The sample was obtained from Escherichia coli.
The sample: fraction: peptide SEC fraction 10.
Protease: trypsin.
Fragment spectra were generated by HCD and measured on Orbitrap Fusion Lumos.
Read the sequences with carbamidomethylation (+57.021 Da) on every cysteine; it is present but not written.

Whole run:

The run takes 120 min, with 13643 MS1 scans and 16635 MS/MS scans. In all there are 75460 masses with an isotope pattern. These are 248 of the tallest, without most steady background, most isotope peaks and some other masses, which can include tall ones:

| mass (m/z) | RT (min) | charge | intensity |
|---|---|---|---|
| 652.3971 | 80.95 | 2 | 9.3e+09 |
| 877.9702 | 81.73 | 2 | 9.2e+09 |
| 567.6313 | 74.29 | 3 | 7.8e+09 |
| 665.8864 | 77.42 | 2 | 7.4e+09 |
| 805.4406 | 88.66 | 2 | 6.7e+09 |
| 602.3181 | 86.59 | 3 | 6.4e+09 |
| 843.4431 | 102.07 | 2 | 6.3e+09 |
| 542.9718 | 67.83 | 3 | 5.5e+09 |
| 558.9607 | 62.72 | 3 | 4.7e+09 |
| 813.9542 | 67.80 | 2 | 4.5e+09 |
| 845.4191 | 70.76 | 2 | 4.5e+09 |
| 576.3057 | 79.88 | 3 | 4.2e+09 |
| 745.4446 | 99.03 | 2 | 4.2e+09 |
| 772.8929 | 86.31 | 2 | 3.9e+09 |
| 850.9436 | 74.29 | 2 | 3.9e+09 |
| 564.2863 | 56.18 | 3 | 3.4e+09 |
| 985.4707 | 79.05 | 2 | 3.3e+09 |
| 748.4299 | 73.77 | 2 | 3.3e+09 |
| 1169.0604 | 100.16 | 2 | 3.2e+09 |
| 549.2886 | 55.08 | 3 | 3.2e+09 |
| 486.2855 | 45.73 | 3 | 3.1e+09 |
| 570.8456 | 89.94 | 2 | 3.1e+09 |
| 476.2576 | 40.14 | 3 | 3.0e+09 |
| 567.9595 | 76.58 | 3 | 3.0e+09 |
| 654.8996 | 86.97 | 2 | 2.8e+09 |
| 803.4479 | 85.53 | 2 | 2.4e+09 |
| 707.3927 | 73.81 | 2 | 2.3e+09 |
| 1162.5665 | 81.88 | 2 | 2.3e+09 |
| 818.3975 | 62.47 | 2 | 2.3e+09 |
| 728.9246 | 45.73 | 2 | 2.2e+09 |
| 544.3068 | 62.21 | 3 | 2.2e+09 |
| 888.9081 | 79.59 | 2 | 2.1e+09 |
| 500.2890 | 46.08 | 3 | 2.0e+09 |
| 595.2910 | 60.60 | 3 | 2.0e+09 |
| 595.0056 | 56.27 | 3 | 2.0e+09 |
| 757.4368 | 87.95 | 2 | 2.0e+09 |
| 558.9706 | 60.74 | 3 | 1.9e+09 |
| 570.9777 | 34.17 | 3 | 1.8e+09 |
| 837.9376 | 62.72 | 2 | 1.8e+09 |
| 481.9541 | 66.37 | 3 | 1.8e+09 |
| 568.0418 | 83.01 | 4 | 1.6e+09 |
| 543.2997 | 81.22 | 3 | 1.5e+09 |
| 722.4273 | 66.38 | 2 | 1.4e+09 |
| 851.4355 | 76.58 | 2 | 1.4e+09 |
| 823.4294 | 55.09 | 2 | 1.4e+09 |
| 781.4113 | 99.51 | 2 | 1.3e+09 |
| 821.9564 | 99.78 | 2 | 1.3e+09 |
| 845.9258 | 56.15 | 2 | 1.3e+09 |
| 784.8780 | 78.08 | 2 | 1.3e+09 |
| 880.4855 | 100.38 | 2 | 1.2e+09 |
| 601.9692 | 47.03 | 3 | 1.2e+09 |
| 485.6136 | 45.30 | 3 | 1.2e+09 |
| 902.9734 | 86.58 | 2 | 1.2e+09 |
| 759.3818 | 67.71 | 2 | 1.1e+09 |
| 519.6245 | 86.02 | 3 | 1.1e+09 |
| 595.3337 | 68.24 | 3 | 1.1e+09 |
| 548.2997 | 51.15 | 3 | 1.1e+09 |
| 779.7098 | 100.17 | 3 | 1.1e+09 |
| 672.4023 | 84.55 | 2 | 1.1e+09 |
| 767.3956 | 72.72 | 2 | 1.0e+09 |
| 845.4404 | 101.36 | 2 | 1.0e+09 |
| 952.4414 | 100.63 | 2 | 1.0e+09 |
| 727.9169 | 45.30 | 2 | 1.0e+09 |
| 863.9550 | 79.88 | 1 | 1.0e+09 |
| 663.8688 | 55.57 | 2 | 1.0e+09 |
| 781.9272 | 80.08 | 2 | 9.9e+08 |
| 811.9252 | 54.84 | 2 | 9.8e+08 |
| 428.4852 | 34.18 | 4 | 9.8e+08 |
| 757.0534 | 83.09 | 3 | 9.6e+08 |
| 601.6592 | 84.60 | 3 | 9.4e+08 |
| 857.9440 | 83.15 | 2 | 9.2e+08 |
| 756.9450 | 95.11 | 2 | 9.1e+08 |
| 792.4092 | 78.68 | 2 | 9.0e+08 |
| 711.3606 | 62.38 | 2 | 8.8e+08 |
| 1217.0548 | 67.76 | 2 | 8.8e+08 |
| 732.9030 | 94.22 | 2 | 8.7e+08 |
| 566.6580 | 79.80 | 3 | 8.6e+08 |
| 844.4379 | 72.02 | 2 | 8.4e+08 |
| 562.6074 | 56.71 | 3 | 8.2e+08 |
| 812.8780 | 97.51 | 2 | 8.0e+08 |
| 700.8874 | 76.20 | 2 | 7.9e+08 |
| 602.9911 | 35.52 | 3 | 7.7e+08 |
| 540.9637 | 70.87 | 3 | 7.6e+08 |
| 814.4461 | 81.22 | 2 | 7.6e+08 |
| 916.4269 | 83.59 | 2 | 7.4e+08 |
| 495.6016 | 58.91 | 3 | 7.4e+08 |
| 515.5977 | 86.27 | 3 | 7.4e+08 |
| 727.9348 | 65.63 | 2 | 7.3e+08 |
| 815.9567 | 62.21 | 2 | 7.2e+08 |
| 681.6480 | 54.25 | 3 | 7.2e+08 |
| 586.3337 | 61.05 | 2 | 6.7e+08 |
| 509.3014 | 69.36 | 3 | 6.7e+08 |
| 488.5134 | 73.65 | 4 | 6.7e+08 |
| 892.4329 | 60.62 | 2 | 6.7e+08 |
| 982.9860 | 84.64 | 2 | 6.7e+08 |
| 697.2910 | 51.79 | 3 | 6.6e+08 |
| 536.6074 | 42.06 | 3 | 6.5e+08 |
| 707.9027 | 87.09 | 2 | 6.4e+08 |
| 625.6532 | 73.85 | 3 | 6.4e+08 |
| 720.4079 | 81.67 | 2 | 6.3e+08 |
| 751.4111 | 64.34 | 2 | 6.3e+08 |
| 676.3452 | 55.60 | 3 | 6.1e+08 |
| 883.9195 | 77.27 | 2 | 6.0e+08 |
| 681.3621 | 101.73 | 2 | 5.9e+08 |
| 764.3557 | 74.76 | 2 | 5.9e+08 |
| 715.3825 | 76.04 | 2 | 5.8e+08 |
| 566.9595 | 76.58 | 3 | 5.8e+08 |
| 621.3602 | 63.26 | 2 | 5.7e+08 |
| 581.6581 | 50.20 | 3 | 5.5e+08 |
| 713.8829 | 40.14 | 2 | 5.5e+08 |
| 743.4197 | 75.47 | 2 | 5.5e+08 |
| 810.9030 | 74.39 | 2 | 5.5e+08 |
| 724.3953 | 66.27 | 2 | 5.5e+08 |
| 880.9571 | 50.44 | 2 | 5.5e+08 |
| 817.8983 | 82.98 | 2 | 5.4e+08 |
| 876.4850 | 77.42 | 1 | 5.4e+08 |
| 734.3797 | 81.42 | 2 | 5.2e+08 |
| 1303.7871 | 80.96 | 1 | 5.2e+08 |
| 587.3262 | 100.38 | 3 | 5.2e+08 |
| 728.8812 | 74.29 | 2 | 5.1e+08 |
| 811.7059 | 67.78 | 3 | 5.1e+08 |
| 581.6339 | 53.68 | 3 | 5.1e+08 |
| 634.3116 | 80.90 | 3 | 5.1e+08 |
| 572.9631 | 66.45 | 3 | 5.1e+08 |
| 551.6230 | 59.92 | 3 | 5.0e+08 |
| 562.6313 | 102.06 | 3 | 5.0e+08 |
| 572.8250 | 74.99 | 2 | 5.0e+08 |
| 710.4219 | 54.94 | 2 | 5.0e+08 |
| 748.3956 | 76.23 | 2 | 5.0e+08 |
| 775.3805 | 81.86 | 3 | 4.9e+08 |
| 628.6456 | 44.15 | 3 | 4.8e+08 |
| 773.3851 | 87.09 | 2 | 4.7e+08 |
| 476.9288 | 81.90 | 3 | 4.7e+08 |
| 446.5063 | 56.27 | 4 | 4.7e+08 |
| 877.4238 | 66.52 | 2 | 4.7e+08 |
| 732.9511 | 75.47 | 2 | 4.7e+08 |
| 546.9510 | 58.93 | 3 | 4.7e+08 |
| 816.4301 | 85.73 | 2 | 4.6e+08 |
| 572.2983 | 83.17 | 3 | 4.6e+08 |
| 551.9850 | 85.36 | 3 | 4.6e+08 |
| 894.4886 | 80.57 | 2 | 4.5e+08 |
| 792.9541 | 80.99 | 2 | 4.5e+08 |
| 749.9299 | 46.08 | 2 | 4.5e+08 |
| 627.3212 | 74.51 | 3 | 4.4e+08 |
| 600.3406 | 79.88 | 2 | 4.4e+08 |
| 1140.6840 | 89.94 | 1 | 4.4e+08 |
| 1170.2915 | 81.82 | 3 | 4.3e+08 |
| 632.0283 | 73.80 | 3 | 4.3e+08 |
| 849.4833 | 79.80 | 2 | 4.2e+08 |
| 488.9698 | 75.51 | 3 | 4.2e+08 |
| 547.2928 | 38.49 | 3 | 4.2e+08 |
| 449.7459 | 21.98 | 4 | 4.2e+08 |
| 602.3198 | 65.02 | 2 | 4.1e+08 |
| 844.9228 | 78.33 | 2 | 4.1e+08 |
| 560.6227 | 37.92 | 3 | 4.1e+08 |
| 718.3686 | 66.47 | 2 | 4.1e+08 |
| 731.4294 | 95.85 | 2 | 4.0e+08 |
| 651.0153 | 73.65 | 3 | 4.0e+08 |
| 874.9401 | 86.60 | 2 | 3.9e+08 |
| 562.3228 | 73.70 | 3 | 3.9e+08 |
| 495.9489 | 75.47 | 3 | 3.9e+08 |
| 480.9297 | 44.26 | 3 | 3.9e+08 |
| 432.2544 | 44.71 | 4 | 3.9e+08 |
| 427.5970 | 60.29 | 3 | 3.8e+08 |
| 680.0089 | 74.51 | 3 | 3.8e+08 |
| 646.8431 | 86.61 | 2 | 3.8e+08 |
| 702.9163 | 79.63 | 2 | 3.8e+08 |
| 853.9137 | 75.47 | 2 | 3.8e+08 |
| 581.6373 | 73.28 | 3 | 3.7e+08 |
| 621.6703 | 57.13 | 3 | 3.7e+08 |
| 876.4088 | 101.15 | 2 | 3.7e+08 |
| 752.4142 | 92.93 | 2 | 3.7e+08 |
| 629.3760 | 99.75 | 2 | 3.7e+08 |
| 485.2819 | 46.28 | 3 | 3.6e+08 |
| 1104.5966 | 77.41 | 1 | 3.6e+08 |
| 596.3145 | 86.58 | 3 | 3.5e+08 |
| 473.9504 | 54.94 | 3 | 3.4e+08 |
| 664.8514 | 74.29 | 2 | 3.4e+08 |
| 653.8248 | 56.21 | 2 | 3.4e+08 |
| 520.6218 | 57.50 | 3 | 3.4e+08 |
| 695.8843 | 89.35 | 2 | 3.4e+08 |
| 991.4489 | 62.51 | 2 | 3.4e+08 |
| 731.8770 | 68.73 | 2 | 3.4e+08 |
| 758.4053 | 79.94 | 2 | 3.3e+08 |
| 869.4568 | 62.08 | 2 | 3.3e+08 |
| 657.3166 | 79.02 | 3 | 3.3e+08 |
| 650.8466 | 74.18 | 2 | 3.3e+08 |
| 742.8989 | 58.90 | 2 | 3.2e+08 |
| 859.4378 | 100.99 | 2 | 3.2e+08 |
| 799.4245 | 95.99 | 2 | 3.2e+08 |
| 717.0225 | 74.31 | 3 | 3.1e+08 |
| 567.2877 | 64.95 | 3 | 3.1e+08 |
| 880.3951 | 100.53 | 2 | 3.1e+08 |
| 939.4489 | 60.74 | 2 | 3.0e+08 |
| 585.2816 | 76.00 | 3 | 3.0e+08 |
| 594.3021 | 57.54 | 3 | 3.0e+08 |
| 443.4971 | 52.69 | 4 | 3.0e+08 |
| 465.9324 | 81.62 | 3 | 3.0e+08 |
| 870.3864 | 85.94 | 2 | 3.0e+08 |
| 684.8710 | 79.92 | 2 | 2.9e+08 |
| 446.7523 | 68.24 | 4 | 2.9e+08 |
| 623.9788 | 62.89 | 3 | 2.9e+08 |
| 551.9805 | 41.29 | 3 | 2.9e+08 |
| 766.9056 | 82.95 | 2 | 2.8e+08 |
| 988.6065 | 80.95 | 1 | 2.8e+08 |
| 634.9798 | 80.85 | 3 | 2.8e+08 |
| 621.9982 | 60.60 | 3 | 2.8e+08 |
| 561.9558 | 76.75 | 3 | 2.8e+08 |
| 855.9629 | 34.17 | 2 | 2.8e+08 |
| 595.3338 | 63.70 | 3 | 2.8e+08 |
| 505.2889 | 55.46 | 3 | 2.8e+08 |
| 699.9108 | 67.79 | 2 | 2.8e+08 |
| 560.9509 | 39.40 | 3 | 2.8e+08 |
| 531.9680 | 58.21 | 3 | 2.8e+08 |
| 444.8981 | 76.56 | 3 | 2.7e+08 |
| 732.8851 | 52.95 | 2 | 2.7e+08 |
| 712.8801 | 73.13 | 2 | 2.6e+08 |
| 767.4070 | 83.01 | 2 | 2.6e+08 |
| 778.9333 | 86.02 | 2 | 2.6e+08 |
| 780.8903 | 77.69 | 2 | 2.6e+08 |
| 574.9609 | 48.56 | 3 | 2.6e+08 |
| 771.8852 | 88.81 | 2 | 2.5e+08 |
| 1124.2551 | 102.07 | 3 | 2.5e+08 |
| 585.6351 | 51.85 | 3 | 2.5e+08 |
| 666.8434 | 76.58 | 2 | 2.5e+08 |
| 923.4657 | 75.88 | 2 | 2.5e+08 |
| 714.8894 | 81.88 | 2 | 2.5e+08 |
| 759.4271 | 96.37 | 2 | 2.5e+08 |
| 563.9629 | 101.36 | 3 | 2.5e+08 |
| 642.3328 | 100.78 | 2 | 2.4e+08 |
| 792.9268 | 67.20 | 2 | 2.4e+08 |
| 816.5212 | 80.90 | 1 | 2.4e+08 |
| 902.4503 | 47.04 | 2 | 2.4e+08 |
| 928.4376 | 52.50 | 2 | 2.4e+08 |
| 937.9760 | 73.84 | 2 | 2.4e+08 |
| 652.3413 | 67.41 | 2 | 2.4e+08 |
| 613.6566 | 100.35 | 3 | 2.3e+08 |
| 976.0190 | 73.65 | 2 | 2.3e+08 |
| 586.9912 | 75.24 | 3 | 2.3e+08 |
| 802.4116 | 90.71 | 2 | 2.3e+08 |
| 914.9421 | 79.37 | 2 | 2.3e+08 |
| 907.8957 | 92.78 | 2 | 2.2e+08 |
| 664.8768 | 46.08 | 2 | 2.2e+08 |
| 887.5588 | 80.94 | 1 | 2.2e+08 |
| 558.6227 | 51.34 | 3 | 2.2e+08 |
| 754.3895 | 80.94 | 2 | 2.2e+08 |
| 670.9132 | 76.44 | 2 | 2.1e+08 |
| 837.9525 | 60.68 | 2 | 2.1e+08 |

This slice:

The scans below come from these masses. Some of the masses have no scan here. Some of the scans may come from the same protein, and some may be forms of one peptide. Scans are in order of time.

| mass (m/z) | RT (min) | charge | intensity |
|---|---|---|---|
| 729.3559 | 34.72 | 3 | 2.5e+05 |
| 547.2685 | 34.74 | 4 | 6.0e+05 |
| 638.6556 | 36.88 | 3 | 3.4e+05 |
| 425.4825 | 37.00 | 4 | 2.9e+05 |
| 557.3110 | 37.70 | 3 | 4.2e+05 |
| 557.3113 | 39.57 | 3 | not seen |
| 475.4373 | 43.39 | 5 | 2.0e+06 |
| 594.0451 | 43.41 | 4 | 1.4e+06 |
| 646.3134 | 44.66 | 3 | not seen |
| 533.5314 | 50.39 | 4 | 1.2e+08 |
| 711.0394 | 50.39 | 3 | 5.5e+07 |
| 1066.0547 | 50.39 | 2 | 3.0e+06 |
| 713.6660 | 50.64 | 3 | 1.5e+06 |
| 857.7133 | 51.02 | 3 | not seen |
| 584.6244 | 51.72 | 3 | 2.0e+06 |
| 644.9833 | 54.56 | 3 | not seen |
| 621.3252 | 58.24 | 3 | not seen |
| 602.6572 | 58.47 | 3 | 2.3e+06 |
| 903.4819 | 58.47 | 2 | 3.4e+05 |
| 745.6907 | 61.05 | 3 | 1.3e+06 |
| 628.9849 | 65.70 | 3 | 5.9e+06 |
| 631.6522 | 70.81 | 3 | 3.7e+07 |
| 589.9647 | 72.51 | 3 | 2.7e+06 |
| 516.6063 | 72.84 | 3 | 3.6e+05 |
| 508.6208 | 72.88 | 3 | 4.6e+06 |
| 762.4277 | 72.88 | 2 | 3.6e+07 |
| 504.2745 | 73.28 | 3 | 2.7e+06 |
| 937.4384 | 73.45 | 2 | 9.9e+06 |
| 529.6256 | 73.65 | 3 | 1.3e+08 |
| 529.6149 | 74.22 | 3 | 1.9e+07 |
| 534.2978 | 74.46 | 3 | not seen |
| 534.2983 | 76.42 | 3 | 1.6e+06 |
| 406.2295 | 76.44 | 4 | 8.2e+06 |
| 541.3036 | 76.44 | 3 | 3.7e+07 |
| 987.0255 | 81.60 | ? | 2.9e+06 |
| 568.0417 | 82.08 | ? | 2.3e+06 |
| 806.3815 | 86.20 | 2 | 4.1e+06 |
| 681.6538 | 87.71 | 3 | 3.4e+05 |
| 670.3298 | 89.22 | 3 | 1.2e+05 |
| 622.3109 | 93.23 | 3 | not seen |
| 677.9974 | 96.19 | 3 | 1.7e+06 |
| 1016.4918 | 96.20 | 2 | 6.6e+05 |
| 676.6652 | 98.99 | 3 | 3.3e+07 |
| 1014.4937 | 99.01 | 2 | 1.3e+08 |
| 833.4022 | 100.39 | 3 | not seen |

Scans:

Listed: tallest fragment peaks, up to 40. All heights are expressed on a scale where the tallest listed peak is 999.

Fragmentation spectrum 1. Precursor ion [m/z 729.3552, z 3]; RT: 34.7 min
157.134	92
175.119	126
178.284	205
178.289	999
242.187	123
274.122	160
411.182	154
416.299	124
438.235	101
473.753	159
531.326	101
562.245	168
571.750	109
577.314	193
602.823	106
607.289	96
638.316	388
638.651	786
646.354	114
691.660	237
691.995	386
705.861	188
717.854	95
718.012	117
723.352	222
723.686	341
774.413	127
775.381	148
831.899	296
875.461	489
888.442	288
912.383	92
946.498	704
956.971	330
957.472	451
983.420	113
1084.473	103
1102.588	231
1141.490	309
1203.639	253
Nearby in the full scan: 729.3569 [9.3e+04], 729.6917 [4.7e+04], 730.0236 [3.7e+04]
Likeliest peptide: ICHLNNCATGVATQDDKLR
Match confidence: confident
Other contenders: none
Fragment assignments: 175.119 y_1; 242.187 int. KL; 274.122 b_2; 411.182 b_3; 416.299 y_3; 438.235 y_7++; 473.753 y_8++; 531.326 y_4; 562.245 b_10-H2O++; 638.316 b_5; 646.354 y_5; 691.660 y_18+++; 691.995 y_18+++ isotope; 717.854 y_13++; 723.352 p-H2O+++; 723.686 p-NH3+++; 774.413 y_6; 831.899 y_15++; 875.461 y_7; 888.442 y_16++; 912.383 b_7; 946.498 y_8; 956.971 y_17++; 957.472 y_17++ isotope; 983.420 b_8; 1084.473 b_9; 1102.588 y_10; 1141.490 b_10; 1203.639 y_11

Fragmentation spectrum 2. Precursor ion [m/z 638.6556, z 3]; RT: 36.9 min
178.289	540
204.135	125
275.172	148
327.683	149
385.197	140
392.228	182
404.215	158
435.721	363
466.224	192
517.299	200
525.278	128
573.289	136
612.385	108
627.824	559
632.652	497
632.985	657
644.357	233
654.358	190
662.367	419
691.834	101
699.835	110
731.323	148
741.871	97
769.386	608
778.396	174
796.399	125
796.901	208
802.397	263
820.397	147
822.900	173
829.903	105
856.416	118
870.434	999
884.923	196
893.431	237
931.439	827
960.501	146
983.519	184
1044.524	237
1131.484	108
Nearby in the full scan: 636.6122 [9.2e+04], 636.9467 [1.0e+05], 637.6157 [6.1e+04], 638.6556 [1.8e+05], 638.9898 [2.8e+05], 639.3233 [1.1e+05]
Likeliest peptide: KQDLTSEEITN(+0.98)HIEAGK
Match confidence: confident
Other contenders: none
Fragment assignments: 204.135 y_2; 275.172 y_3; 327.683 y_6++; 385.197 y_7++; 404.215 y_4; 435.721 y_8++; 466.224 b_8++; 517.299 y_5; 573.289 b_10++; 632.652 p-H2O+++; 632.985 p-NH3+++; 654.358 y_6; 769.386 y_7; 802.397 b_7; 820.397 b_14++; 870.434 y_8; 884.923 y_16-NH3++; 893.431 y_16++; 931.439 b_8; 983.519 y_9; 1044.524 b_9

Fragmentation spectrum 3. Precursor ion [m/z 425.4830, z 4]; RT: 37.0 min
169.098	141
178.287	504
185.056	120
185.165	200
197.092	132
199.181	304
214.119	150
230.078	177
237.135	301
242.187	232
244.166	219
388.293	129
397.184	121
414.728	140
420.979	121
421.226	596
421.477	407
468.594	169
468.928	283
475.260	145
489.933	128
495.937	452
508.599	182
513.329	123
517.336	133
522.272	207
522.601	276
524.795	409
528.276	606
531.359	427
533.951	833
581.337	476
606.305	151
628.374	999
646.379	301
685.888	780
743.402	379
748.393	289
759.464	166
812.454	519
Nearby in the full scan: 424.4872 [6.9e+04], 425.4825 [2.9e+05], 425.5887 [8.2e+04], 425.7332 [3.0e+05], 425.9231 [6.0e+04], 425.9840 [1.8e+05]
Likeliest peptide: VNDDGSRPVLEELKK
Match confidence: confident
Other contenders: none
Fragment assignments: 197.092 b_2-NH3; 214.119 b_2; 230.078 int. ND; 242.187 int. LK; 388.293 y_3; 420.979 p-H2O++++; 421.226 p-NH3++++; 421.477 p-NH3++++ isotope; 495.937 y_13+++; 517.336 y_4; 533.951 y_14+++; 628.374 y_11++; 646.379 y_5; 685.888 y_12++; 743.402 y_13++; 759.464 y_6

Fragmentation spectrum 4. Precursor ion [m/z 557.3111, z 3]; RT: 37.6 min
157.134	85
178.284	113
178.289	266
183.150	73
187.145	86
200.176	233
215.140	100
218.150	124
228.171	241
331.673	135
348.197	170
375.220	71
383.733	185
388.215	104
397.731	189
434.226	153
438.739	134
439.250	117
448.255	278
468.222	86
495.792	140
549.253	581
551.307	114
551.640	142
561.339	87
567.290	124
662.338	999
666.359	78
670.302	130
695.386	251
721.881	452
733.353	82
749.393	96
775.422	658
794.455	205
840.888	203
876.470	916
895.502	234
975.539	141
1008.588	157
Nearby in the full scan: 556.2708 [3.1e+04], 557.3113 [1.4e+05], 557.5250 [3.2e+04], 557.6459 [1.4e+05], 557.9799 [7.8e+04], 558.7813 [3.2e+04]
Likeliest peptide: VKPNQQVTIIDSE(+14.02)GK
Match confidence: tentative
Other contenders: VKPNQQVTIIDSEGK(+14.02), doubtful
Too few site-determining ions to place the modification firmly.
Fragment assignments (best match): 187.145 int. TI-CO; 200.176 a_2; 215.140 int. TI; 228.171 b_2; 331.673 y_6++; 348.197 b_6++; 388.215 y_7++; 397.731 b_7++; 434.226 y_4; 438.739 y_8++; 439.250 b_8-H2O++; 448.255 b_8++; 468.222 int. PNQQ; 495.792 b_9-H2O++; 549.253 y_5; 551.307 p-H2O+++; 551.640 p-NH3+++; 561.339 b_10++; 567.290 int. PNQQV; 662.338 y_6; 695.386 b_6; 721.881 y_13++; 775.422 y_7; 794.455 b_7; 876.470 y_8; 895.502 b_8; 975.539 y_9; 1008.588 b_9

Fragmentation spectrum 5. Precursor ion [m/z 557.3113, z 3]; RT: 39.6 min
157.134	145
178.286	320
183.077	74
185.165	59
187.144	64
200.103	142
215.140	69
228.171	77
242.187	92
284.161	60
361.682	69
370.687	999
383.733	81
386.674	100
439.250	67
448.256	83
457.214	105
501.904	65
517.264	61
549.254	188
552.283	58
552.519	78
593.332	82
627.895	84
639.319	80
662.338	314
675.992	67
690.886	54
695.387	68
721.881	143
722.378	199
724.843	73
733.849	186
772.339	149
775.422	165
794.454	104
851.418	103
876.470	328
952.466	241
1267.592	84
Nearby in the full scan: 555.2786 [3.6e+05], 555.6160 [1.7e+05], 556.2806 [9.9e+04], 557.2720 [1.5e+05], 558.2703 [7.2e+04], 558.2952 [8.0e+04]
Likeliest peptide: unidentified

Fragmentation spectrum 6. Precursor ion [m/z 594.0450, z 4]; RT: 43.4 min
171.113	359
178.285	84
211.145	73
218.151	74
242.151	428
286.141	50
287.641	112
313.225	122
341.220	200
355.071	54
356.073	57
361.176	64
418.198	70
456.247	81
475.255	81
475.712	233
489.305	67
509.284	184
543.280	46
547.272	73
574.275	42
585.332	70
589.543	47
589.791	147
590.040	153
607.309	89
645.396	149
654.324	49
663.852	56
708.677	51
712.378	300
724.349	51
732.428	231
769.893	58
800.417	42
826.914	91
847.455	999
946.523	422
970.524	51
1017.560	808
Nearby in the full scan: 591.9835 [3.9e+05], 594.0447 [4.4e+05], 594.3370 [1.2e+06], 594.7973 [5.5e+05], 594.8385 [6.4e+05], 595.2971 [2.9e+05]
Likeliest peptide: HIAHDFNDPLTWSHNRVEGK
Match confidence: fairly confident
Other contenders: none
Fragment assignments: 286.141 int. VEG; 287.641 b_5++; 361.176 b_6++; 418.198 b_7++; 475.255 y_12+++; 475.712 b_8++; 574.275 b_5; 589.543 p-H2O++++; 589.791 p-NH3++++; 590.040 p-NH3++++ isotope; 607.309 y_10++; 663.852 y_11++; 712.378 y_12++; 724.349 b_12++; 769.893 y_13++; 826.914 y_14++

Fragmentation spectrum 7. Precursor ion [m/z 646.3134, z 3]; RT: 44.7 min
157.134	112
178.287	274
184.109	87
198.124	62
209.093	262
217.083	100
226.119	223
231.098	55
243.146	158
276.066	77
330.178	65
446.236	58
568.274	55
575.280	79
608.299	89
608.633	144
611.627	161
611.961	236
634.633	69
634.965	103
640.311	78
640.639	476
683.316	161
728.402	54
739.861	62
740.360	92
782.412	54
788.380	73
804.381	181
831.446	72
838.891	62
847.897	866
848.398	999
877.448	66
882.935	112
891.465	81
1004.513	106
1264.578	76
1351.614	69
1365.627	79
Likeliest peptide: no reliable match

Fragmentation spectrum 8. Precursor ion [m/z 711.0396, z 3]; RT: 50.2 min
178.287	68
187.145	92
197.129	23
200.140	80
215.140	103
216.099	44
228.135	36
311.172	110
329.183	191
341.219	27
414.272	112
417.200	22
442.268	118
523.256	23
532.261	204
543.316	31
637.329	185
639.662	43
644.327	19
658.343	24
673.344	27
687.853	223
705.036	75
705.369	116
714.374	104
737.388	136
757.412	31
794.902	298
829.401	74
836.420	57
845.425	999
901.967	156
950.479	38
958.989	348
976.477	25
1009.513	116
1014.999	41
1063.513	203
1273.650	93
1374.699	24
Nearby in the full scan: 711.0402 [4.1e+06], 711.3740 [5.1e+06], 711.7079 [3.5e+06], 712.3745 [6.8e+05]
Likeliest peptide: ITNITDVTPIPHN(+0.98)GCRPPK
Match confidence: fairly confident
Other contenders: none
Fragment assignments: 187.145 a_2; 197.129 b_2-H2O; 200.140 int. NI-CO; 215.140 b_2; 216.099 int. TN; 228.135 int. NI; 311.172 b_3-H2O; 329.183 b_3; 341.219 y_3; 414.272 a_4; 417.200 int. TDVT; 442.268 b_4; 532.261 y_9++; 543.316 b_5; 637.329 y_11++; 639.662 y_17+++; 658.343 b_6; 673.344 y_18+++; 687.853 y_12++; 705.036 p-H2O+++; 705.369 p-NH3+++; 714.374 y_6; 737.388 y_13++; 757.412 b_7; 794.902 y_14++; 829.401 y_7; 836.420 y_15-H2O++; 845.425 y_15++; 901.967 y_16++; 950.479 y_17-NH3++; 958.989 y_17++; 1009.513 y_18++; 1063.513 y_9; 1273.650 y_11; 1374.699 y_12

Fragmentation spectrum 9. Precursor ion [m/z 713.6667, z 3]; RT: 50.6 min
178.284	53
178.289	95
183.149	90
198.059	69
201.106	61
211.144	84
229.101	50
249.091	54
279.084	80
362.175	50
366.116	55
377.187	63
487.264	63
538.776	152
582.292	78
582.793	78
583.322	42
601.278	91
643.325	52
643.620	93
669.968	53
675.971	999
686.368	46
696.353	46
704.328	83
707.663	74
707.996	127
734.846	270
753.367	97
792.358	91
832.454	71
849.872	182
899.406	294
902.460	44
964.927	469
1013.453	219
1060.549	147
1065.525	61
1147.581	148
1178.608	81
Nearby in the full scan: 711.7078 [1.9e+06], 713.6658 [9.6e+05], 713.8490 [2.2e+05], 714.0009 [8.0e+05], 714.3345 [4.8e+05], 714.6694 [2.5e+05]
Likeliest peptide: LPMVDDLRDESDHENPTR
Match confidence: fairly confident
Other contenders: none
Fragment assignments: 183.149 a_2; 201.106 int. PM-CO; 211.144 b_2; 229.101 int. PM; 377.187 y_6++; 487.264 y_4; 643.620 y_16+++; 675.971 y_17+++; 707.663 p-H2O+++; 707.996 p-NH3+++; 734.846 y_12++; 753.367 y_6; 792.358 y_13++; 849.872 y_14++; 899.406 y_15++; 964.927 y_16++; 1013.453 y_17++

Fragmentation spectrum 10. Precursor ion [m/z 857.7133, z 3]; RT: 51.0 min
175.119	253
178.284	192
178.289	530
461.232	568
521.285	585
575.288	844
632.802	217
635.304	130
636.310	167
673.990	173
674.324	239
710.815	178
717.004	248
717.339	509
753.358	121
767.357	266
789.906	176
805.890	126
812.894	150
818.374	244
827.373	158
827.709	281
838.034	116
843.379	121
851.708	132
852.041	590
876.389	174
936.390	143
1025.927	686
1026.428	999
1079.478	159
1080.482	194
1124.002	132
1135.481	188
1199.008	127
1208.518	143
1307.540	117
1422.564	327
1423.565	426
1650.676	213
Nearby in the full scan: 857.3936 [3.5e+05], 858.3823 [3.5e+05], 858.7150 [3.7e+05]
Likeliest peptide: FCDELRDQNEDIDREDFAQR
Match confidence: fairly confident
Other contenders: none
Fragment assignments: 175.119 y_1; 461.232 y_7++; 521.285 y_4; 575.288 y_9++; 632.802 y_10++; 636.310 y_5; 717.004 y_17+++; 717.339 y_17+++ isotope; 818.374 y_13++; 851.708 p-H2O+++; 852.041 p-NH3+++; 936.390 b_7; 1025.927 b_16++; 1026.428 b_16++ isotope; 1124.002 y_18-NH3++; 1199.008 b_19++; 1307.540 b_10; 1422.564 b_11; 1423.565 b_11 isotope; 1650.676 b_13

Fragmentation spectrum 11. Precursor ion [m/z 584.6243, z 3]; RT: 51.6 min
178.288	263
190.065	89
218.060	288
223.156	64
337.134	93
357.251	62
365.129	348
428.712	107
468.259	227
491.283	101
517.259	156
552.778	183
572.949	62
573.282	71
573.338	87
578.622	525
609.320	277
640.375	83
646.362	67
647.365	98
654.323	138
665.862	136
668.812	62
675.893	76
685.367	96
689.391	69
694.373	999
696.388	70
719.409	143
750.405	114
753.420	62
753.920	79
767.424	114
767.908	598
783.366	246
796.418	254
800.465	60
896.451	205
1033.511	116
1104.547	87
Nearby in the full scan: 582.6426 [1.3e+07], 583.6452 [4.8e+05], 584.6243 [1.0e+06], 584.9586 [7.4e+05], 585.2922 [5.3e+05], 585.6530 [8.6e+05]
Likeliest peptide: CGFGLIAHIEGEPSHK
Match confidence: confident
Other contenders: none
Fragment assignments: 190.065 a_2; 218.060 b_2; 337.134 a_3; 365.129 b_3; 428.712 b_8++; 468.259 y_4; 517.259 y_9++; 552.778 y_10++; 578.622 p-H2O+++; 609.320 y_11++; 654.323 y_6; 665.862 y_12++; 685.367 y_13-H2O++; 694.373 y_13++; 767.908 y_14++; 783.366 y_7; 796.418 y_15++; 896.451 y_8; 1033.511 y_9; 1104.547 y_10

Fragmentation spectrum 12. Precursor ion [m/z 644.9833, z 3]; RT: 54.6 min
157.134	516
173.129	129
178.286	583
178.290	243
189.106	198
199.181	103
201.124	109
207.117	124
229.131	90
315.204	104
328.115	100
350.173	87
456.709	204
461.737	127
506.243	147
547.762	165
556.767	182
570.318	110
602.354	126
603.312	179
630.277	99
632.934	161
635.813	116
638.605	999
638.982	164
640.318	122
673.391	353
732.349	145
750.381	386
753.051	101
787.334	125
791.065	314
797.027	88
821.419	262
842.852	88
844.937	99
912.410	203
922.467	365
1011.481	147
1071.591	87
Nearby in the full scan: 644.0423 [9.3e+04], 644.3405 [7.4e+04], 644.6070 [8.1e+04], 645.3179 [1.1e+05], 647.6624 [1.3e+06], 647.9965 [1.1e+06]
Likeliest peptide: LLHAMGCEVTAFSSNPAK
Match confidence: fairly confident
Other contenders: none
Fragment assignments: 199.181 a_2; 201.124 y_2-NH3; 315.204 y_3; 456.709 b_8++; 461.737 y_9++; 506.243 b_9++; 547.762 b_10-H2O++; 556.767 b_10++; 603.312 y_6; 638.982 p-H2O+++; 750.381 y_7; 821.419 y_8; 912.410 b_8; 922.467 y_9; 1011.481 b_9

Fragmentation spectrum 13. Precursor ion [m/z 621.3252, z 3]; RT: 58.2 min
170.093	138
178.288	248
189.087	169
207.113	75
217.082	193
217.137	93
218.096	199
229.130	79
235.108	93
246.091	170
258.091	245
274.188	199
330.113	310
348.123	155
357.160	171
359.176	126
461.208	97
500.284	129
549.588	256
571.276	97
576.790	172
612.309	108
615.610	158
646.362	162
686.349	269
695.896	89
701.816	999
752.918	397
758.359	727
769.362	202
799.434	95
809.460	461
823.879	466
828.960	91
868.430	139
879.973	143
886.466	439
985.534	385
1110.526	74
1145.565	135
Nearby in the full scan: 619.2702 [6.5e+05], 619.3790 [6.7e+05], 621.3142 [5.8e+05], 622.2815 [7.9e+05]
Likeliest peptide: none found

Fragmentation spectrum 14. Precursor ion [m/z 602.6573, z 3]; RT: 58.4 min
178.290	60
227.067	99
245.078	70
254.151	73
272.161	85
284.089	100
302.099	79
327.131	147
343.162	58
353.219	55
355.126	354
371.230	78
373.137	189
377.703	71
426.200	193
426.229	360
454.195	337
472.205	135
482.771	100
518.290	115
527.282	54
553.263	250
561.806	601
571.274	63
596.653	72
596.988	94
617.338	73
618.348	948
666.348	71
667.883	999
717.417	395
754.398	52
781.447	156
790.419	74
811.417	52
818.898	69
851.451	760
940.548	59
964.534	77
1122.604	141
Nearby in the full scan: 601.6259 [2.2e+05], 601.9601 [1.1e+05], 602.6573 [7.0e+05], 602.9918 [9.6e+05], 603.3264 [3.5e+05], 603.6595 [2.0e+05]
Likeliest peptide: EDGAVVISALPHQVSGAR
Match confidence: confident
Other contenders: none
Fragment assignments: 227.067 b_2-H2O; 245.078 b_2; 254.151 int. ISA-H2O; 272.161 int. ISA; 284.089 b_3-H2O; 302.099 b_3; 343.162 int. DGAV; 355.126 b_4-H2O; 371.230 int. VISA; 373.137 b_4; 377.703 y_7++; 426.229 y_8++; 454.195 b_5-H2O; 472.205 b_5; 482.771 y_9++; 518.290 y_10++; 553.263 b_6-H2O; 561.806 y_11++; 571.274 b_6; 596.653 p-H2O+++; 596.988 p-NH3+++; 617.338 y_6; 618.348 y_12++; 666.348 b_7-H2O; 667.883 y_13++; 717.417 y_14++; 754.398 y_7; 781.447 y_16++; 851.451 y_8; 964.534 y_9; 1122.604 y_11

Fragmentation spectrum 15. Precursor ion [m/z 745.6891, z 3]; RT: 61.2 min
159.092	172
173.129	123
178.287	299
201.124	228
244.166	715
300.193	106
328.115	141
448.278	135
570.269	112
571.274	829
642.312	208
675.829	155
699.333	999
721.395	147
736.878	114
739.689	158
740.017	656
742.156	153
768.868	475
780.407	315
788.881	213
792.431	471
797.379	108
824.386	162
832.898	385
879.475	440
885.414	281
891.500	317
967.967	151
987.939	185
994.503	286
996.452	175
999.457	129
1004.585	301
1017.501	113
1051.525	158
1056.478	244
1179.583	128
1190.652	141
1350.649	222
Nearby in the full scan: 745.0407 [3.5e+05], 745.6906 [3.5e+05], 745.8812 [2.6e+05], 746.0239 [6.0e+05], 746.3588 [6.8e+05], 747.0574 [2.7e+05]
Likeliest peptide: SYRYPLVDGQGNWGAPDDPK
Match confidence: confident
Other contenders: none
Fragment assignments: 159.092 immonium W; 244.166 y_2; 328.115 int. PDD; 570.269 b_4; 571.274 y_5; 642.312 y_6; 675.829 b_12++; 699.333 y_7; 739.689 p-H2O+++; 740.017 p-NH3+++; 768.868 b_13++; 780.407 b_6; 797.379 b_14++; 824.386 b_15-NH3++; 832.898 b_15++; 879.475 b_7; 885.414 y_8; 987.939 b_18-NH3++; 994.503 b_8; 996.452 b_18++; 999.457 y_9; 1051.525 b_9; 1056.478 y_10; 1179.583 b_10; 1350.649 b_12

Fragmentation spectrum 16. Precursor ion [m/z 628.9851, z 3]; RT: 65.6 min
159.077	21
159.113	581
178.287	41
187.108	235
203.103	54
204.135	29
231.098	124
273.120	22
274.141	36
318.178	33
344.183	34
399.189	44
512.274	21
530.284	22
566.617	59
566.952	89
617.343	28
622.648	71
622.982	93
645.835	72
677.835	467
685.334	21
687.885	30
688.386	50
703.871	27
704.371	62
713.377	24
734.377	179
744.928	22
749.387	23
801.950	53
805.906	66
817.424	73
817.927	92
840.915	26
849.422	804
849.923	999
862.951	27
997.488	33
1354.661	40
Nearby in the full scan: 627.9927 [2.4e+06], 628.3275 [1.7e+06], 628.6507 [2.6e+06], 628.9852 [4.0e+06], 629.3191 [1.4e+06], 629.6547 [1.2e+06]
Likeliest peptide: none found

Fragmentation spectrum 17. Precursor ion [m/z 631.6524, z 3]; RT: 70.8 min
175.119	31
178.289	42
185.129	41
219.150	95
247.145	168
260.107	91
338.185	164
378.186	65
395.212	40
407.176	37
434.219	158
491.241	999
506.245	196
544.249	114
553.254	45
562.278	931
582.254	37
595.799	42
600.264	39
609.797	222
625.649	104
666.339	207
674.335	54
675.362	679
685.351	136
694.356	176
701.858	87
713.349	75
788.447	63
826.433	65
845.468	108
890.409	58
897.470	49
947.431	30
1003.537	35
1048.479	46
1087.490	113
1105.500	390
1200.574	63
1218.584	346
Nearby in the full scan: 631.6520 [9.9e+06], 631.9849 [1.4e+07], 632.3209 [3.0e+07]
Likeliest peptide: VFMQPASEGTGIIAGGAMR
Match confidence: confident
Other contenders: none
Fragment assignments: 175.119 y_1; 185.129 int. IA; 219.150 a_2; 247.145 b_2; 260.107 int. MQ; 338.185 y_7++; 378.186 b_3; 407.176 int. FMQ; 434.219 y_4; 491.241 y_5; 506.245 b_4; 562.278 y_6; 625.649 p-H2O+++; 674.335 b_6; 675.362 y_7; 685.351 y_15-H2O++; 694.356 y_15++; 788.447 y_8; 845.468 y_9; 890.409 b_8; 947.431 b_9; 1003.537 y_11; 1048.479 b_10; 1087.490 b_11-H2O; 1105.500 b_11; 1200.574 b_12-H2O; 1218.584 b_12

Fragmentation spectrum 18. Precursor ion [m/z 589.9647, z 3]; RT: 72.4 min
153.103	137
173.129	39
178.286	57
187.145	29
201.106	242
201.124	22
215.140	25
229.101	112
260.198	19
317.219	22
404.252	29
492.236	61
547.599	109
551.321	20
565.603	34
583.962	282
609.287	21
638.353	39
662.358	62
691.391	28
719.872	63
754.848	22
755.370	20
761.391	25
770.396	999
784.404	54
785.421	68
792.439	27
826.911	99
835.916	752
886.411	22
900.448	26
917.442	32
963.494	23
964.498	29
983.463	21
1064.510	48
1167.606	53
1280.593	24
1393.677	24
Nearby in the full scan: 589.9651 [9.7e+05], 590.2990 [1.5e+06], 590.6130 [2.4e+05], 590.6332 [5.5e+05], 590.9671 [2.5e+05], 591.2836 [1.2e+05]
Likeliest peptide: PMTDRPGLDFSFSGLK
Match confidence: confident
Other contenders: none
Fragment assignments: 201.106 a_2; 229.101 b_2; 260.198 y_2; 317.219 y_3; 404.252 y_4; 492.236 b_9++; 551.321 y_5; 583.962 p-H2O+++; 609.287 b_11++; 638.353 y_6; 662.358 y_12++; 719.872 y_13++; 754.848 b_14++; 761.391 y_14-H2O++; 770.396 y_14++; 785.421 y_7; 826.911 y_15-H2O++; 835.916 y_15++; 900.448 y_8; 983.463 b_9; 1167.606 y_11

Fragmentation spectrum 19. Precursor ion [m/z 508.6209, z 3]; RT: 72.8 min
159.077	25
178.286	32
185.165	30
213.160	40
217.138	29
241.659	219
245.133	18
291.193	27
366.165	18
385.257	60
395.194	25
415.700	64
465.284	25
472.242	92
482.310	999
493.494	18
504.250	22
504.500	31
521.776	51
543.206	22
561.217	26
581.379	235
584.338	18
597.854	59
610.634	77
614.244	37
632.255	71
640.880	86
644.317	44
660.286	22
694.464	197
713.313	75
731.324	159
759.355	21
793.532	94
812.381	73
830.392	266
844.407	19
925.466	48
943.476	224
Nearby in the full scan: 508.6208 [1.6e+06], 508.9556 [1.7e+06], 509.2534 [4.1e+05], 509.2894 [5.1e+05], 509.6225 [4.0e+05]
Likeliest peptide: ASGTDEAVVLVPPIR
Match confidence: confident
Other contenders: none
Fragment assignments: 159.077 b_2; 185.165 int. VL-CO; 213.160 int. VL; 241.659 y_4++; 291.193 y_5++; 385.257 y_3; 465.284 y_4-NH3; 482.310 y_4; 543.206 b_6-H2O; 561.217 b_6; 581.379 y_5; 614.244 b_7-H2O; 632.255 b_7; 694.464 y_6; 713.313 b_8-H2O; 731.324 b_8; 793.532 y_7; 812.381 b_9-H2O; 830.392 b_9; 925.466 b_10-H2O; 943.476 b_10

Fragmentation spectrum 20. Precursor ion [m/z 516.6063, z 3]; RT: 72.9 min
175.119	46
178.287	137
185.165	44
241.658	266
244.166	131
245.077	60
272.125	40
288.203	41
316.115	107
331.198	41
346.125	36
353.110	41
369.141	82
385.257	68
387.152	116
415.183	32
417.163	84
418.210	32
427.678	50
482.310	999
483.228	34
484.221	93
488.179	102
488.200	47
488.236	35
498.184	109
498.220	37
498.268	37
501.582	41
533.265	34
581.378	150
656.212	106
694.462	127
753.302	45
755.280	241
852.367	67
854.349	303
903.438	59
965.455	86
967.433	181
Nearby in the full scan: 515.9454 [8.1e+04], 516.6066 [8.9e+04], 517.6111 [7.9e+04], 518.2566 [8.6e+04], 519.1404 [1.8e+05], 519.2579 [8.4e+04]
Relative to scan 19, the neutral mass is about 23.96 Da heavier. Recurring here: that scan's y_3, y_4, y_4++, y_5 and y_6. Moved by the same mass: that scan's b_7 to 656.212, b_8 to 755.280, b_9 to 854.349, b_10 to 967.433.
Likeliest peptide: ASGTDEAVVLVPPIR + an aluminium ion in place of three protons (+23.958 Da) (site open)
Match confidence: fairly confident
Other contenders: none
Fragment assignments: 175.119 y_1; 241.658 y_4++; 288.203 y_2; 385.257 y_3; 482.310 y_4; 581.378 y_5; 656.212 b_7; 694.462 y_6; 755.280 b_8; 854.349 b_9; 967.433 b_10

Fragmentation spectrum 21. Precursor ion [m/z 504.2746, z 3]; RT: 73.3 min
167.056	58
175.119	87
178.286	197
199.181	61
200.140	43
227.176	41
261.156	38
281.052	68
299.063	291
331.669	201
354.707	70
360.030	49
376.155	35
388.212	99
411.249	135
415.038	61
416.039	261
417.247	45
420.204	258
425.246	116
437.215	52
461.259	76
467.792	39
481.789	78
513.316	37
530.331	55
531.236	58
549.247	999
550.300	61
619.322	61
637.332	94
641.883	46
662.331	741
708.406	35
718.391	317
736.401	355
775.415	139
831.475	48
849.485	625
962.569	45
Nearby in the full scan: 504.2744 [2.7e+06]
Likeliest peptide: GELHLSVLIENMR
Match confidence: confident
Other contenders: none
Fragment assignments: 175.119 y_1; 199.181 int. LI-CO; 227.176 int. LI; 331.669 y_5++; 388.212 y_6++; 420.204 y_3; 425.246 b_8++; 437.215 b_4; 481.789 b_9++; 531.236 y_4-H2O; 549.247 y_4; 550.300 b_5; 619.322 b_6-H2O; 637.332 b_6; 662.331 y_5; 708.406 a_7; 718.391 b_7-H2O; 736.401 b_7; 775.415 y_6; 831.475 b_8-H2O; 849.485 b_8; 962.569 b_9

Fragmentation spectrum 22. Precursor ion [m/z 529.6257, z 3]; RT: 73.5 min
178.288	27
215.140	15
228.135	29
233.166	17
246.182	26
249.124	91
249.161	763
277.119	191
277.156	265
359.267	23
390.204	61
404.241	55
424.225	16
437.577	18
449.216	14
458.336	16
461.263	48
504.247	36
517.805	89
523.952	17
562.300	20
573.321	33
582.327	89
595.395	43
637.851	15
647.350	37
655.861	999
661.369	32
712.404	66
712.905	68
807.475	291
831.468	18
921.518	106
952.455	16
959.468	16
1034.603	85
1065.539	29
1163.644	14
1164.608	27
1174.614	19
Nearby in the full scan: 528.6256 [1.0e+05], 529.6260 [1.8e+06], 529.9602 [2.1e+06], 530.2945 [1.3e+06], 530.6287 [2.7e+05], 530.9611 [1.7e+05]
Likeliest peptide: YIFELNPDHVLVK
Match confidence: confident
Other contenders: none
Fragment assignments: 228.135 int. LN; 246.182 y_2; 249.124 int. FE-CO; 249.161 a_2; 277.119 int. FE; 277.156 b_2; 359.267 y_3; 390.204 int. IFE; 404.241 y_7++; 424.225 b_3; 437.577 y_11+++; 449.216 int. PDHV; 458.336 y_4; 461.263 y_8++; 504.247 int. FELN; 517.805 y_9++; 523.952 p-NH3+++; 562.300 int. PDHVL; 573.321 y_10-H2O++; 582.327 y_10++; 595.395 y_5; 647.350 y_11-NH3++; 655.861 y_11++; 661.369 int. PDHVLV; 712.404 y_12++; 712.905 y_12++ isotope; 807.475 y_7; 921.518 y_8; 1034.603 y_9; 1163.644 y_10

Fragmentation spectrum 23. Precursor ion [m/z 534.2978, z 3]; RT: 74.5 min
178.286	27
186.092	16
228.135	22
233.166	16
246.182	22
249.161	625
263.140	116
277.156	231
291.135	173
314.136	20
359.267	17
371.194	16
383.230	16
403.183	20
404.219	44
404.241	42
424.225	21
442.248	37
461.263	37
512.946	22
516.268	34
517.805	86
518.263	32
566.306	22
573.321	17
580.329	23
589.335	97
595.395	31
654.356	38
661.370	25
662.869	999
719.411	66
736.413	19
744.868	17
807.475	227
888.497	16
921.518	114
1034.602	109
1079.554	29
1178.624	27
Compared with scan 22, the neutral mass is about 14.02 Da heavier. Shared peaks include that scan's y_3, y_5, y_7, y_7++, y_8, y_8++, y_9 and y_9++. Moved by the same mass, divided by the ion's charge: scan 22's y_10++ to 589.335, y_11++ to 662.869, y_11+++ to 442.248, y_12++ to 719.411.
Likeliest peptide: YIFE(+14.02)LNPDHVLVK
Match confidence: fairly confident
Other contenders: none
Fragment assignments: 228.135 int. LN; 246.182 y_2; 249.161 a_2; 263.140 int. FE(+14.02)-CO; 277.156 b_2; 291.135 int. FE(+14.02); 359.267 y_3; 371.194 int. E(+14.02)LN; 404.219 int. IFE(+14.02); 404.241 y_7++; 424.225 b_3; 442.248 y_11+++; 461.263 y_8++; 517.805 y_9++; 518.263 int. FE(+14.02)LN; 580.329 y_10-H2O++; 589.335 y_10++; 595.395 y_5; 654.356 y_11-NH3++; 661.370 int. PDHVLV; 662.869 y_11++; 719.411 y_12++; 807.475 y_7; 921.518 y_8; 1034.602 y_9

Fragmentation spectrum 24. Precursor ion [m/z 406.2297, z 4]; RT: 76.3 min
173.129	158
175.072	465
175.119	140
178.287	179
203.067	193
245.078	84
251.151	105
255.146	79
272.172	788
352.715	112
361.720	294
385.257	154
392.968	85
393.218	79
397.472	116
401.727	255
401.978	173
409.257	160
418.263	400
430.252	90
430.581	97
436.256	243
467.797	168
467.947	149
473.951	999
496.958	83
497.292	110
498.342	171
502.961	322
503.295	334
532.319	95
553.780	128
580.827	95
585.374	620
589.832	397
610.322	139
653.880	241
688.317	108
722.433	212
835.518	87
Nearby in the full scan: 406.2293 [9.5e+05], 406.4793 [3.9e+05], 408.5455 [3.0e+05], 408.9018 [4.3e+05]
Likeliest peptide: DSLKDEVLHSLLPR
Match confidence: confident
Other contenders: none
Fragment assignments: 175.072 a_2; 175.119 y_1; 203.067 b_2; 245.078 int. DE; 251.151 int. LH; 255.146 y_2-NH3; 272.172 y_2; 352.715 y_6-H2O++; 361.720 y_6++; 385.257 y_3; 401.727 p-H2O++++; 401.978 p-H2O++++ isotope; 409.257 y_7-H2O++; 418.263 y_7++; 436.256 y_11+++; 467.797 y_8++; 473.951 y_12+++; 498.342 y_4; 502.961 y_13+++; 503.295 y_13+++ isotope; 532.319 y_9++; 553.780 b_10-H2O++; 580.827 y_10-H2O++; 585.374 y_5; 589.832 y_10++; 610.322 b_11-H2O++; 653.880 y_11++; 688.317 b_6; 722.433 y_6; 835.518 y_7

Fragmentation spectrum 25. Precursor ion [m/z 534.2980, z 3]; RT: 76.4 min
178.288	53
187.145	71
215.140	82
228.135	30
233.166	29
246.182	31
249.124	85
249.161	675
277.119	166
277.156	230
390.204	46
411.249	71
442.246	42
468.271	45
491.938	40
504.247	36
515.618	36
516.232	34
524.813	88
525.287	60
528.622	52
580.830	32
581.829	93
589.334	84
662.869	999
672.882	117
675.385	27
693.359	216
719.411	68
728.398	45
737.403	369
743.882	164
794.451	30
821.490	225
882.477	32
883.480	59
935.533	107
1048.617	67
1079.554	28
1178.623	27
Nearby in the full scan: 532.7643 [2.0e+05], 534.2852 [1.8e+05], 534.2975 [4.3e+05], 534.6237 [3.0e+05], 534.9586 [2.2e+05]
Likeliest peptide: unidentified

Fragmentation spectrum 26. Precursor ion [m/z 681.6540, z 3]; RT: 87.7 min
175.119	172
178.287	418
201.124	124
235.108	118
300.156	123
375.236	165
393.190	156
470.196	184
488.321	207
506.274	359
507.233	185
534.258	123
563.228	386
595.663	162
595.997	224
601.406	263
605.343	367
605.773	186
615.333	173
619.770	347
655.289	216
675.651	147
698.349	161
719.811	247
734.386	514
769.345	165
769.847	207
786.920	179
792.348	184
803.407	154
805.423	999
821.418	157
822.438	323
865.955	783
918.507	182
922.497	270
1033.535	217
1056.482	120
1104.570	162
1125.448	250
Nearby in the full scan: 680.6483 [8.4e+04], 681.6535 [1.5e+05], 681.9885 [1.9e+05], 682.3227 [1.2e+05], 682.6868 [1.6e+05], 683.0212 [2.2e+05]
Likeliest peptide: SGHPGAPMGM(+15.99)ADIAEVLW(+31.99)R
Match confidence: fairly confident
Other contenders: SGHPGAPM(+15.99)GMADIAEVLW(+31.99)R, doubtful
Too few site-determining ions to place the modification firmly.
Fragment assignments (best match): 175.119 y_1; 300.156 int. ADI; 393.190 y_2; 470.196 b_10++; 506.274 y_3; 507.233 b_6; 563.228 b_12++; 605.343 y_4; 619.770 b_13++; 655.289 b_14++; 675.651 p-H2O+++; 719.811 b_15++; 734.386 y_5; 769.345 b_16++; 769.847 b_16++ isotope; 792.348 b_9; 805.423 y_6; 918.507 y_7; 1033.535 y_8; 1104.570 y_9; 1125.448 b_12

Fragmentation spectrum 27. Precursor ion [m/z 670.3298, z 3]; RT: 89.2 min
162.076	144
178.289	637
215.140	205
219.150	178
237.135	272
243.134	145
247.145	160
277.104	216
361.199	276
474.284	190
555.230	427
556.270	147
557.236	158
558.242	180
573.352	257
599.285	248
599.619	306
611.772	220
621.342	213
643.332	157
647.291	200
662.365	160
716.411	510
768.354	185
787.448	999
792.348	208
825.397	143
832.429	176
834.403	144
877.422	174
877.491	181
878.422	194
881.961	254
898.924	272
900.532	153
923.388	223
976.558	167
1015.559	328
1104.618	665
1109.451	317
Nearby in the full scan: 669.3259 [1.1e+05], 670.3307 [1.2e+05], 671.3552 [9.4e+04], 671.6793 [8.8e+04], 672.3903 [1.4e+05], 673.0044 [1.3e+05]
Likeliest peptide: SGHPGAPMGMADIAE(+14.02)VLWR
Match confidence: fairly confident
Other contenders: none
Fragment assignments: 215.140 int. E(+14.02)V-CO; 243.134 int. E(+14.02)V; 361.199 y_2; 474.284 y_3; 555.230 b_12++; 573.352 y_4; 611.772 b_13++; 647.291 b_14++; 716.411 y_5; 768.354 b_16++; 787.448 y_6; 792.348 b_9; 900.532 y_7; 923.388 b_10; 1015.559 y_8; 1109.451 b_12

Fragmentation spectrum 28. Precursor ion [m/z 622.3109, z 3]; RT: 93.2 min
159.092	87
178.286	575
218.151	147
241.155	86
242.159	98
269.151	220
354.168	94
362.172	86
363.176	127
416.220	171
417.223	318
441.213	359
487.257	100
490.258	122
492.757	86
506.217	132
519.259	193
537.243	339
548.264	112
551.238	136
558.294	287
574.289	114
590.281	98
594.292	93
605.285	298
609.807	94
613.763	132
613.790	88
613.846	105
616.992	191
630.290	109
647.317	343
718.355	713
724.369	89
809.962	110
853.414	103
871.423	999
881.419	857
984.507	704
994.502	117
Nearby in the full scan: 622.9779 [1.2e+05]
Likeliest peptide: APFEIPSEIYAQWDAK
Match confidence: fairly confident
Other contenders: none
Fragment assignments: 159.092 immonium W; 218.151 y_2; 441.213 y_7++; 487.257 int. PFEI; 519.259 y_4; 558.294 b_5; 590.281 int. PSEIY; 630.290 y_5-NH3; 647.317 y_5; 718.355 y_6; 724.369 b_7-H2O; 853.414 b_8-H2O; 871.423 b_8; 881.419 y_7; 984.507 b_9; 994.502 y_8

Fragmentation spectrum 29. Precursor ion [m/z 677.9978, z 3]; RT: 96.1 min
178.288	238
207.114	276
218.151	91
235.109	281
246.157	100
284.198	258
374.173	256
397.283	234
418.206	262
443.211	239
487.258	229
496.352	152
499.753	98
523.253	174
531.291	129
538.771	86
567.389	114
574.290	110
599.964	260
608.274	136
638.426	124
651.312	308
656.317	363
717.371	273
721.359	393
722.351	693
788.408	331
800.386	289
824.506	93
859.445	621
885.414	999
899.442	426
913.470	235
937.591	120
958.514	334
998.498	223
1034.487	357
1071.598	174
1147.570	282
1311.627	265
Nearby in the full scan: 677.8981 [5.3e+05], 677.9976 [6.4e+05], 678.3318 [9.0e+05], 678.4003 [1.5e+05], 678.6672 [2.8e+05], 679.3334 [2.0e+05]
Likeliest peptide: YAPFEIPSEIYAQW(+3.99)DAK
Match confidence: fairly confident
Other contenders: none
Fragment assignments: 207.114 a_2; 218.151 y_2; 235.109 b_2; 374.173 int. PFE; 443.211 y_7++; 487.258 int. PFEI; 499.753 y_8++; 523.253 y_4; 599.964 y_15+++; 608.274 b_5; 651.312 y_5; 656.317 y_11++; 721.359 b_6; 722.351 y_6; 885.414 y_7; 899.442 y_15++; 998.498 y_8; 1034.487 b_9; 1147.570 b_10; 1311.627 y_11

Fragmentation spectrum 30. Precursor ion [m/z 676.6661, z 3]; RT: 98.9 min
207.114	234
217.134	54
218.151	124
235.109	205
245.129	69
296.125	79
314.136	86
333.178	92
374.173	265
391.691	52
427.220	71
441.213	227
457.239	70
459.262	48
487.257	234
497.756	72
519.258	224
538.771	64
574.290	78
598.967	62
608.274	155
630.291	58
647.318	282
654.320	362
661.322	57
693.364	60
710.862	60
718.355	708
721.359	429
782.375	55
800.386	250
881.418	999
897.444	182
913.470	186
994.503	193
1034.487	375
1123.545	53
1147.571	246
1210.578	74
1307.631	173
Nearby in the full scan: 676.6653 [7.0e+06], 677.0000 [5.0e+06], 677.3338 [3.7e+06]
Against scan 29, the neutral mass is about 4.00 Da lighter. Recurring here: scan 29's b_2, b_5, b_6, b_9, b_10 and y_2. Moved by the same mass, divided by the ion's charge: that scan's y_4 to 519.258, y_5 to 647.318, y_6 to 718.355, y_7 to 881.418, y_7++ to 441.213.
Likeliest peptide: YAPFEIPSEIYAQWDAK
Match confidence: confident
Other contenders: none
Fragment assignments: 207.114 a_2; 217.134 int. PF-CO; 218.151 y_2; 235.109 b_2; 245.129 int. PF; 296.125 int. PSE-H2O; 314.136 int. PSE; 333.178 y_3; 374.173 int. PFE; 427.220 int. EIPS; 441.213 y_7++; 487.257 int. PFEI; 497.756 y_8++; 519.258 y_4; 608.274 b_5; 630.291 y_5-NH3; 647.318 y_5; 654.320 y_11++; 661.322 int. PSEIYA; 693.364 a_6; 710.862 y_12++; 718.355 y_6; 721.359 b_6; 881.418 y_7; 897.444 y_15++; 994.503 y_8; 1034.487 b_9; 1123.545 y_9; 1147.571 b_10; 1210.578 y_10; 1307.631 y_11

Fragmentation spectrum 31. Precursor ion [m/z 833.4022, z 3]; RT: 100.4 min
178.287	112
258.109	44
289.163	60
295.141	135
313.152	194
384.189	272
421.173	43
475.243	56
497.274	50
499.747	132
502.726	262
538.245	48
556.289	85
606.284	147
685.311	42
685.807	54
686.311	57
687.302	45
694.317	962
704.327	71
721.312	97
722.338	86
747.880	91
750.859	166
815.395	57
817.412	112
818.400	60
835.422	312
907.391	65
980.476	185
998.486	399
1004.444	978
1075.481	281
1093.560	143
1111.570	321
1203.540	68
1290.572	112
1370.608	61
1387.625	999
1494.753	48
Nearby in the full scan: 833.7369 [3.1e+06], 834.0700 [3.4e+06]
Likeliest peptide: QEYTSLLYIPSQAPWDMWNR
Match confidence: confident
Other contenders: none
Fragment assignments: 258.109 b_2; 289.163 y_2; 295.141 int. PSQ-H2O; 313.152 int. PSQ; 384.189 int. PSQA; 421.173 b_3; 475.243 y_3; 502.726 y_7++; 538.245 y_8++; 606.284 y_4; 685.311 y_11-H2O++; 685.807 y_11-NH3++; 686.311 y_11-NH3++ isotope; 694.317 y_11++; 704.327 b_6-H2O; 721.312 y_5; 722.338 b_6; 750.859 y_12++; 817.412 b_7-H2O; 818.400 b_7-NH3; 835.422 b_7; 907.391 y_6; 980.476 b_8-H2O; 998.486 b_8; 1004.444 y_7; 1075.481 y_8; 1093.560 b_9-H2O; 1111.570 b_9; 1203.540 y_9; 1290.572 y_10; 1370.608 y_11-NH3; 1387.625 y_11; 1494.753 b_13

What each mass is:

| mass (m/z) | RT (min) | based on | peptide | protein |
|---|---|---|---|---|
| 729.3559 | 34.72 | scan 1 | ICHLNNCATGVATQDDKLR | gltB |
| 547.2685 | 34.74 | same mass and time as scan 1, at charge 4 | ICHLNNCATGVATQDDKLR | gltB |
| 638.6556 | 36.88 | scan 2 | KQDLTSEEITN(+0.98)HIEAGK | rdgC |
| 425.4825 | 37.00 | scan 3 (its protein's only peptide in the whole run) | VNDDGSRPVLEELKK | ldhA (rests on one peptide) |
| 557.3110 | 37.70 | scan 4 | VKPNQQVTIIDSE(+14.02)GK (uncertain) | bipA, if the peptide is right |
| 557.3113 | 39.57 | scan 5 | unknown | - |
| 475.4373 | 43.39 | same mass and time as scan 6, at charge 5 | HIAHDFNDPLTWSHNRVEGK | htpG |
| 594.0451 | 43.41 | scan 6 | HIAHDFNDPLTWSHNRVEGK | htpG |
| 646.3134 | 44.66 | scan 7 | unknown | - |
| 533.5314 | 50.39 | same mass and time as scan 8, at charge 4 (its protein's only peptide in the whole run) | ITNITDVTPIPHN(+0.98)GCRPPK | rpsK (rests on one peptide) |
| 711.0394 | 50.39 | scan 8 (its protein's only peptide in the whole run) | ITNITDVTPIPHN(+0.98)GCRPPK | rpsK (rests on one peptide) |
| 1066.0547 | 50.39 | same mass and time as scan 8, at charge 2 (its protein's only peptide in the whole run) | ITNITDVTPIPHN(+0.98)GCRPPK | rpsK (rests on one peptide) |
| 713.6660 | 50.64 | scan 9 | LPMVDDLRDESDHENPTR | parC |
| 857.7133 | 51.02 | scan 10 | FCDELRDQNEDIDREDFAQR | rdgC |
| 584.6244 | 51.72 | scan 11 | CGFGLIAHIEGEPSHK | gltB |
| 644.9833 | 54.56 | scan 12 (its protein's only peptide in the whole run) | LLHAMGCEVTAFSSNPAK | ahr (rests on one peptide) |
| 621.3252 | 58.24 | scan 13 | unknown | - |
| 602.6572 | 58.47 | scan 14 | EDGAVVISALPHQVSGAR | parC |
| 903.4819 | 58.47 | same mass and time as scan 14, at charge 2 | EDGAVVISALPHQVSGAR | parC |
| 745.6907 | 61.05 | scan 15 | SYRYPLVDGQGNWGAPDDPK | parC |
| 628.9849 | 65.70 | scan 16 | unknown | - |
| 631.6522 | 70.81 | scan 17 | VFMQPASEGTGIIAGGAMR | rpsE |
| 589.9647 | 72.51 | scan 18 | PMTDRPGLDFSFSGLK | tsaD |
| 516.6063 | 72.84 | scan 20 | ASGTDEAVVLVPPIR and an aluminium ion in place of three protons (+23.958 Da), position not fixed by the fragments | bipA |
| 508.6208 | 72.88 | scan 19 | ASGTDEAVVLVPPIR | bipA |
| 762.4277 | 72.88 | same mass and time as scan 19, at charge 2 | ASGTDEAVVLVPPIR | bipA |
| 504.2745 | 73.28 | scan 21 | GELHLSVLIENMR | bipA |
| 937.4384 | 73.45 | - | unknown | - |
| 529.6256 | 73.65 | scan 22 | YIFELNPDHVLVK | htpG |
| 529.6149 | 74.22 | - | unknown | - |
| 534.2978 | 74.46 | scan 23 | YIFE(+14.02)LNPDHVLVK | htpG |
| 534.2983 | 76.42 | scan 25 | unknown | - |
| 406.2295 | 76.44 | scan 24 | DSLKDEVLHSLLPR | rdgC |
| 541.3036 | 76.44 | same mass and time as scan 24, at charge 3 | DSLKDEVLHSLLPR | rdgC |
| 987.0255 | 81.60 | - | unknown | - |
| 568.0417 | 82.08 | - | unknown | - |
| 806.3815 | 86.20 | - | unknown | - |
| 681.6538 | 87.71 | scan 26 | SGHPGAPMGM(+15.99)ADIAEVLW(+31.99)R (site uncertain) | tktA |
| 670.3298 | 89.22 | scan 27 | SGHPGAPMGMADIAE(+14.02)VLWR | tktA |
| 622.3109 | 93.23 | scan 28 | APFEIPSEIYAQWDAK | tktA |
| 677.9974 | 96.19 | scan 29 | YAPFEIPSEIYAQW(+3.99)DAK | tktA |
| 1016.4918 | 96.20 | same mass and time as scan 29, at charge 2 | YAPFEIPSEIYAQW(+3.99)DAK | tktA |
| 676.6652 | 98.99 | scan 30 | YAPFEIPSEIYAQWDAK | tktA |
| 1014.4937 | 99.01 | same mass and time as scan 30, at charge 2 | YAPFEIPSEIYAQWDAK | tktA |
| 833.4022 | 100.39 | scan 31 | QEYTSLLYIPSQAPWDMWNR | htpG |

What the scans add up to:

- Scans 1 and 11: 2 peptides of Glutamate synthase [NADPH] large chain (gltB, P09831). These scans cover residues 12-27 and 1107-1125 of its 1486 residues.
- Scans 2, 10 and 24: 3 peptides of Recombination-associated protein RdgC (rdgC, Q8XEA1). These scans cover residues 105-118, 211-227 and 255-274 of its 303 residues.
- Scans 6, 22, 23 and 31: 3 peptides of Chaperone protein HtpG (htpG, P0A6Z5). These scans cover residues 252-291 and 566-578 of its 624 residues.
- Scans 9, 14 and 15: 3 peptides of DNA topoisomerase 4 subunit A (parC, P0AFI3). These scans cover residues 94-113, 248-265 and 279-296 of its 752 residues.
- Scans 19, 20 and 21: 2 peptides of Large ribosomal subunit assembly factor BipA (bipA, P0A3B3). These scans cover residues 362-374 and 548-562 of its 607 residues. Scan 4 may belong here too.
- Scans 26, 27, 28, 29 and 30: 3 peptides of Transketolase 1 (tktA, P27302). These scans cover residues 24-42 and 281-297 of its 663 residues.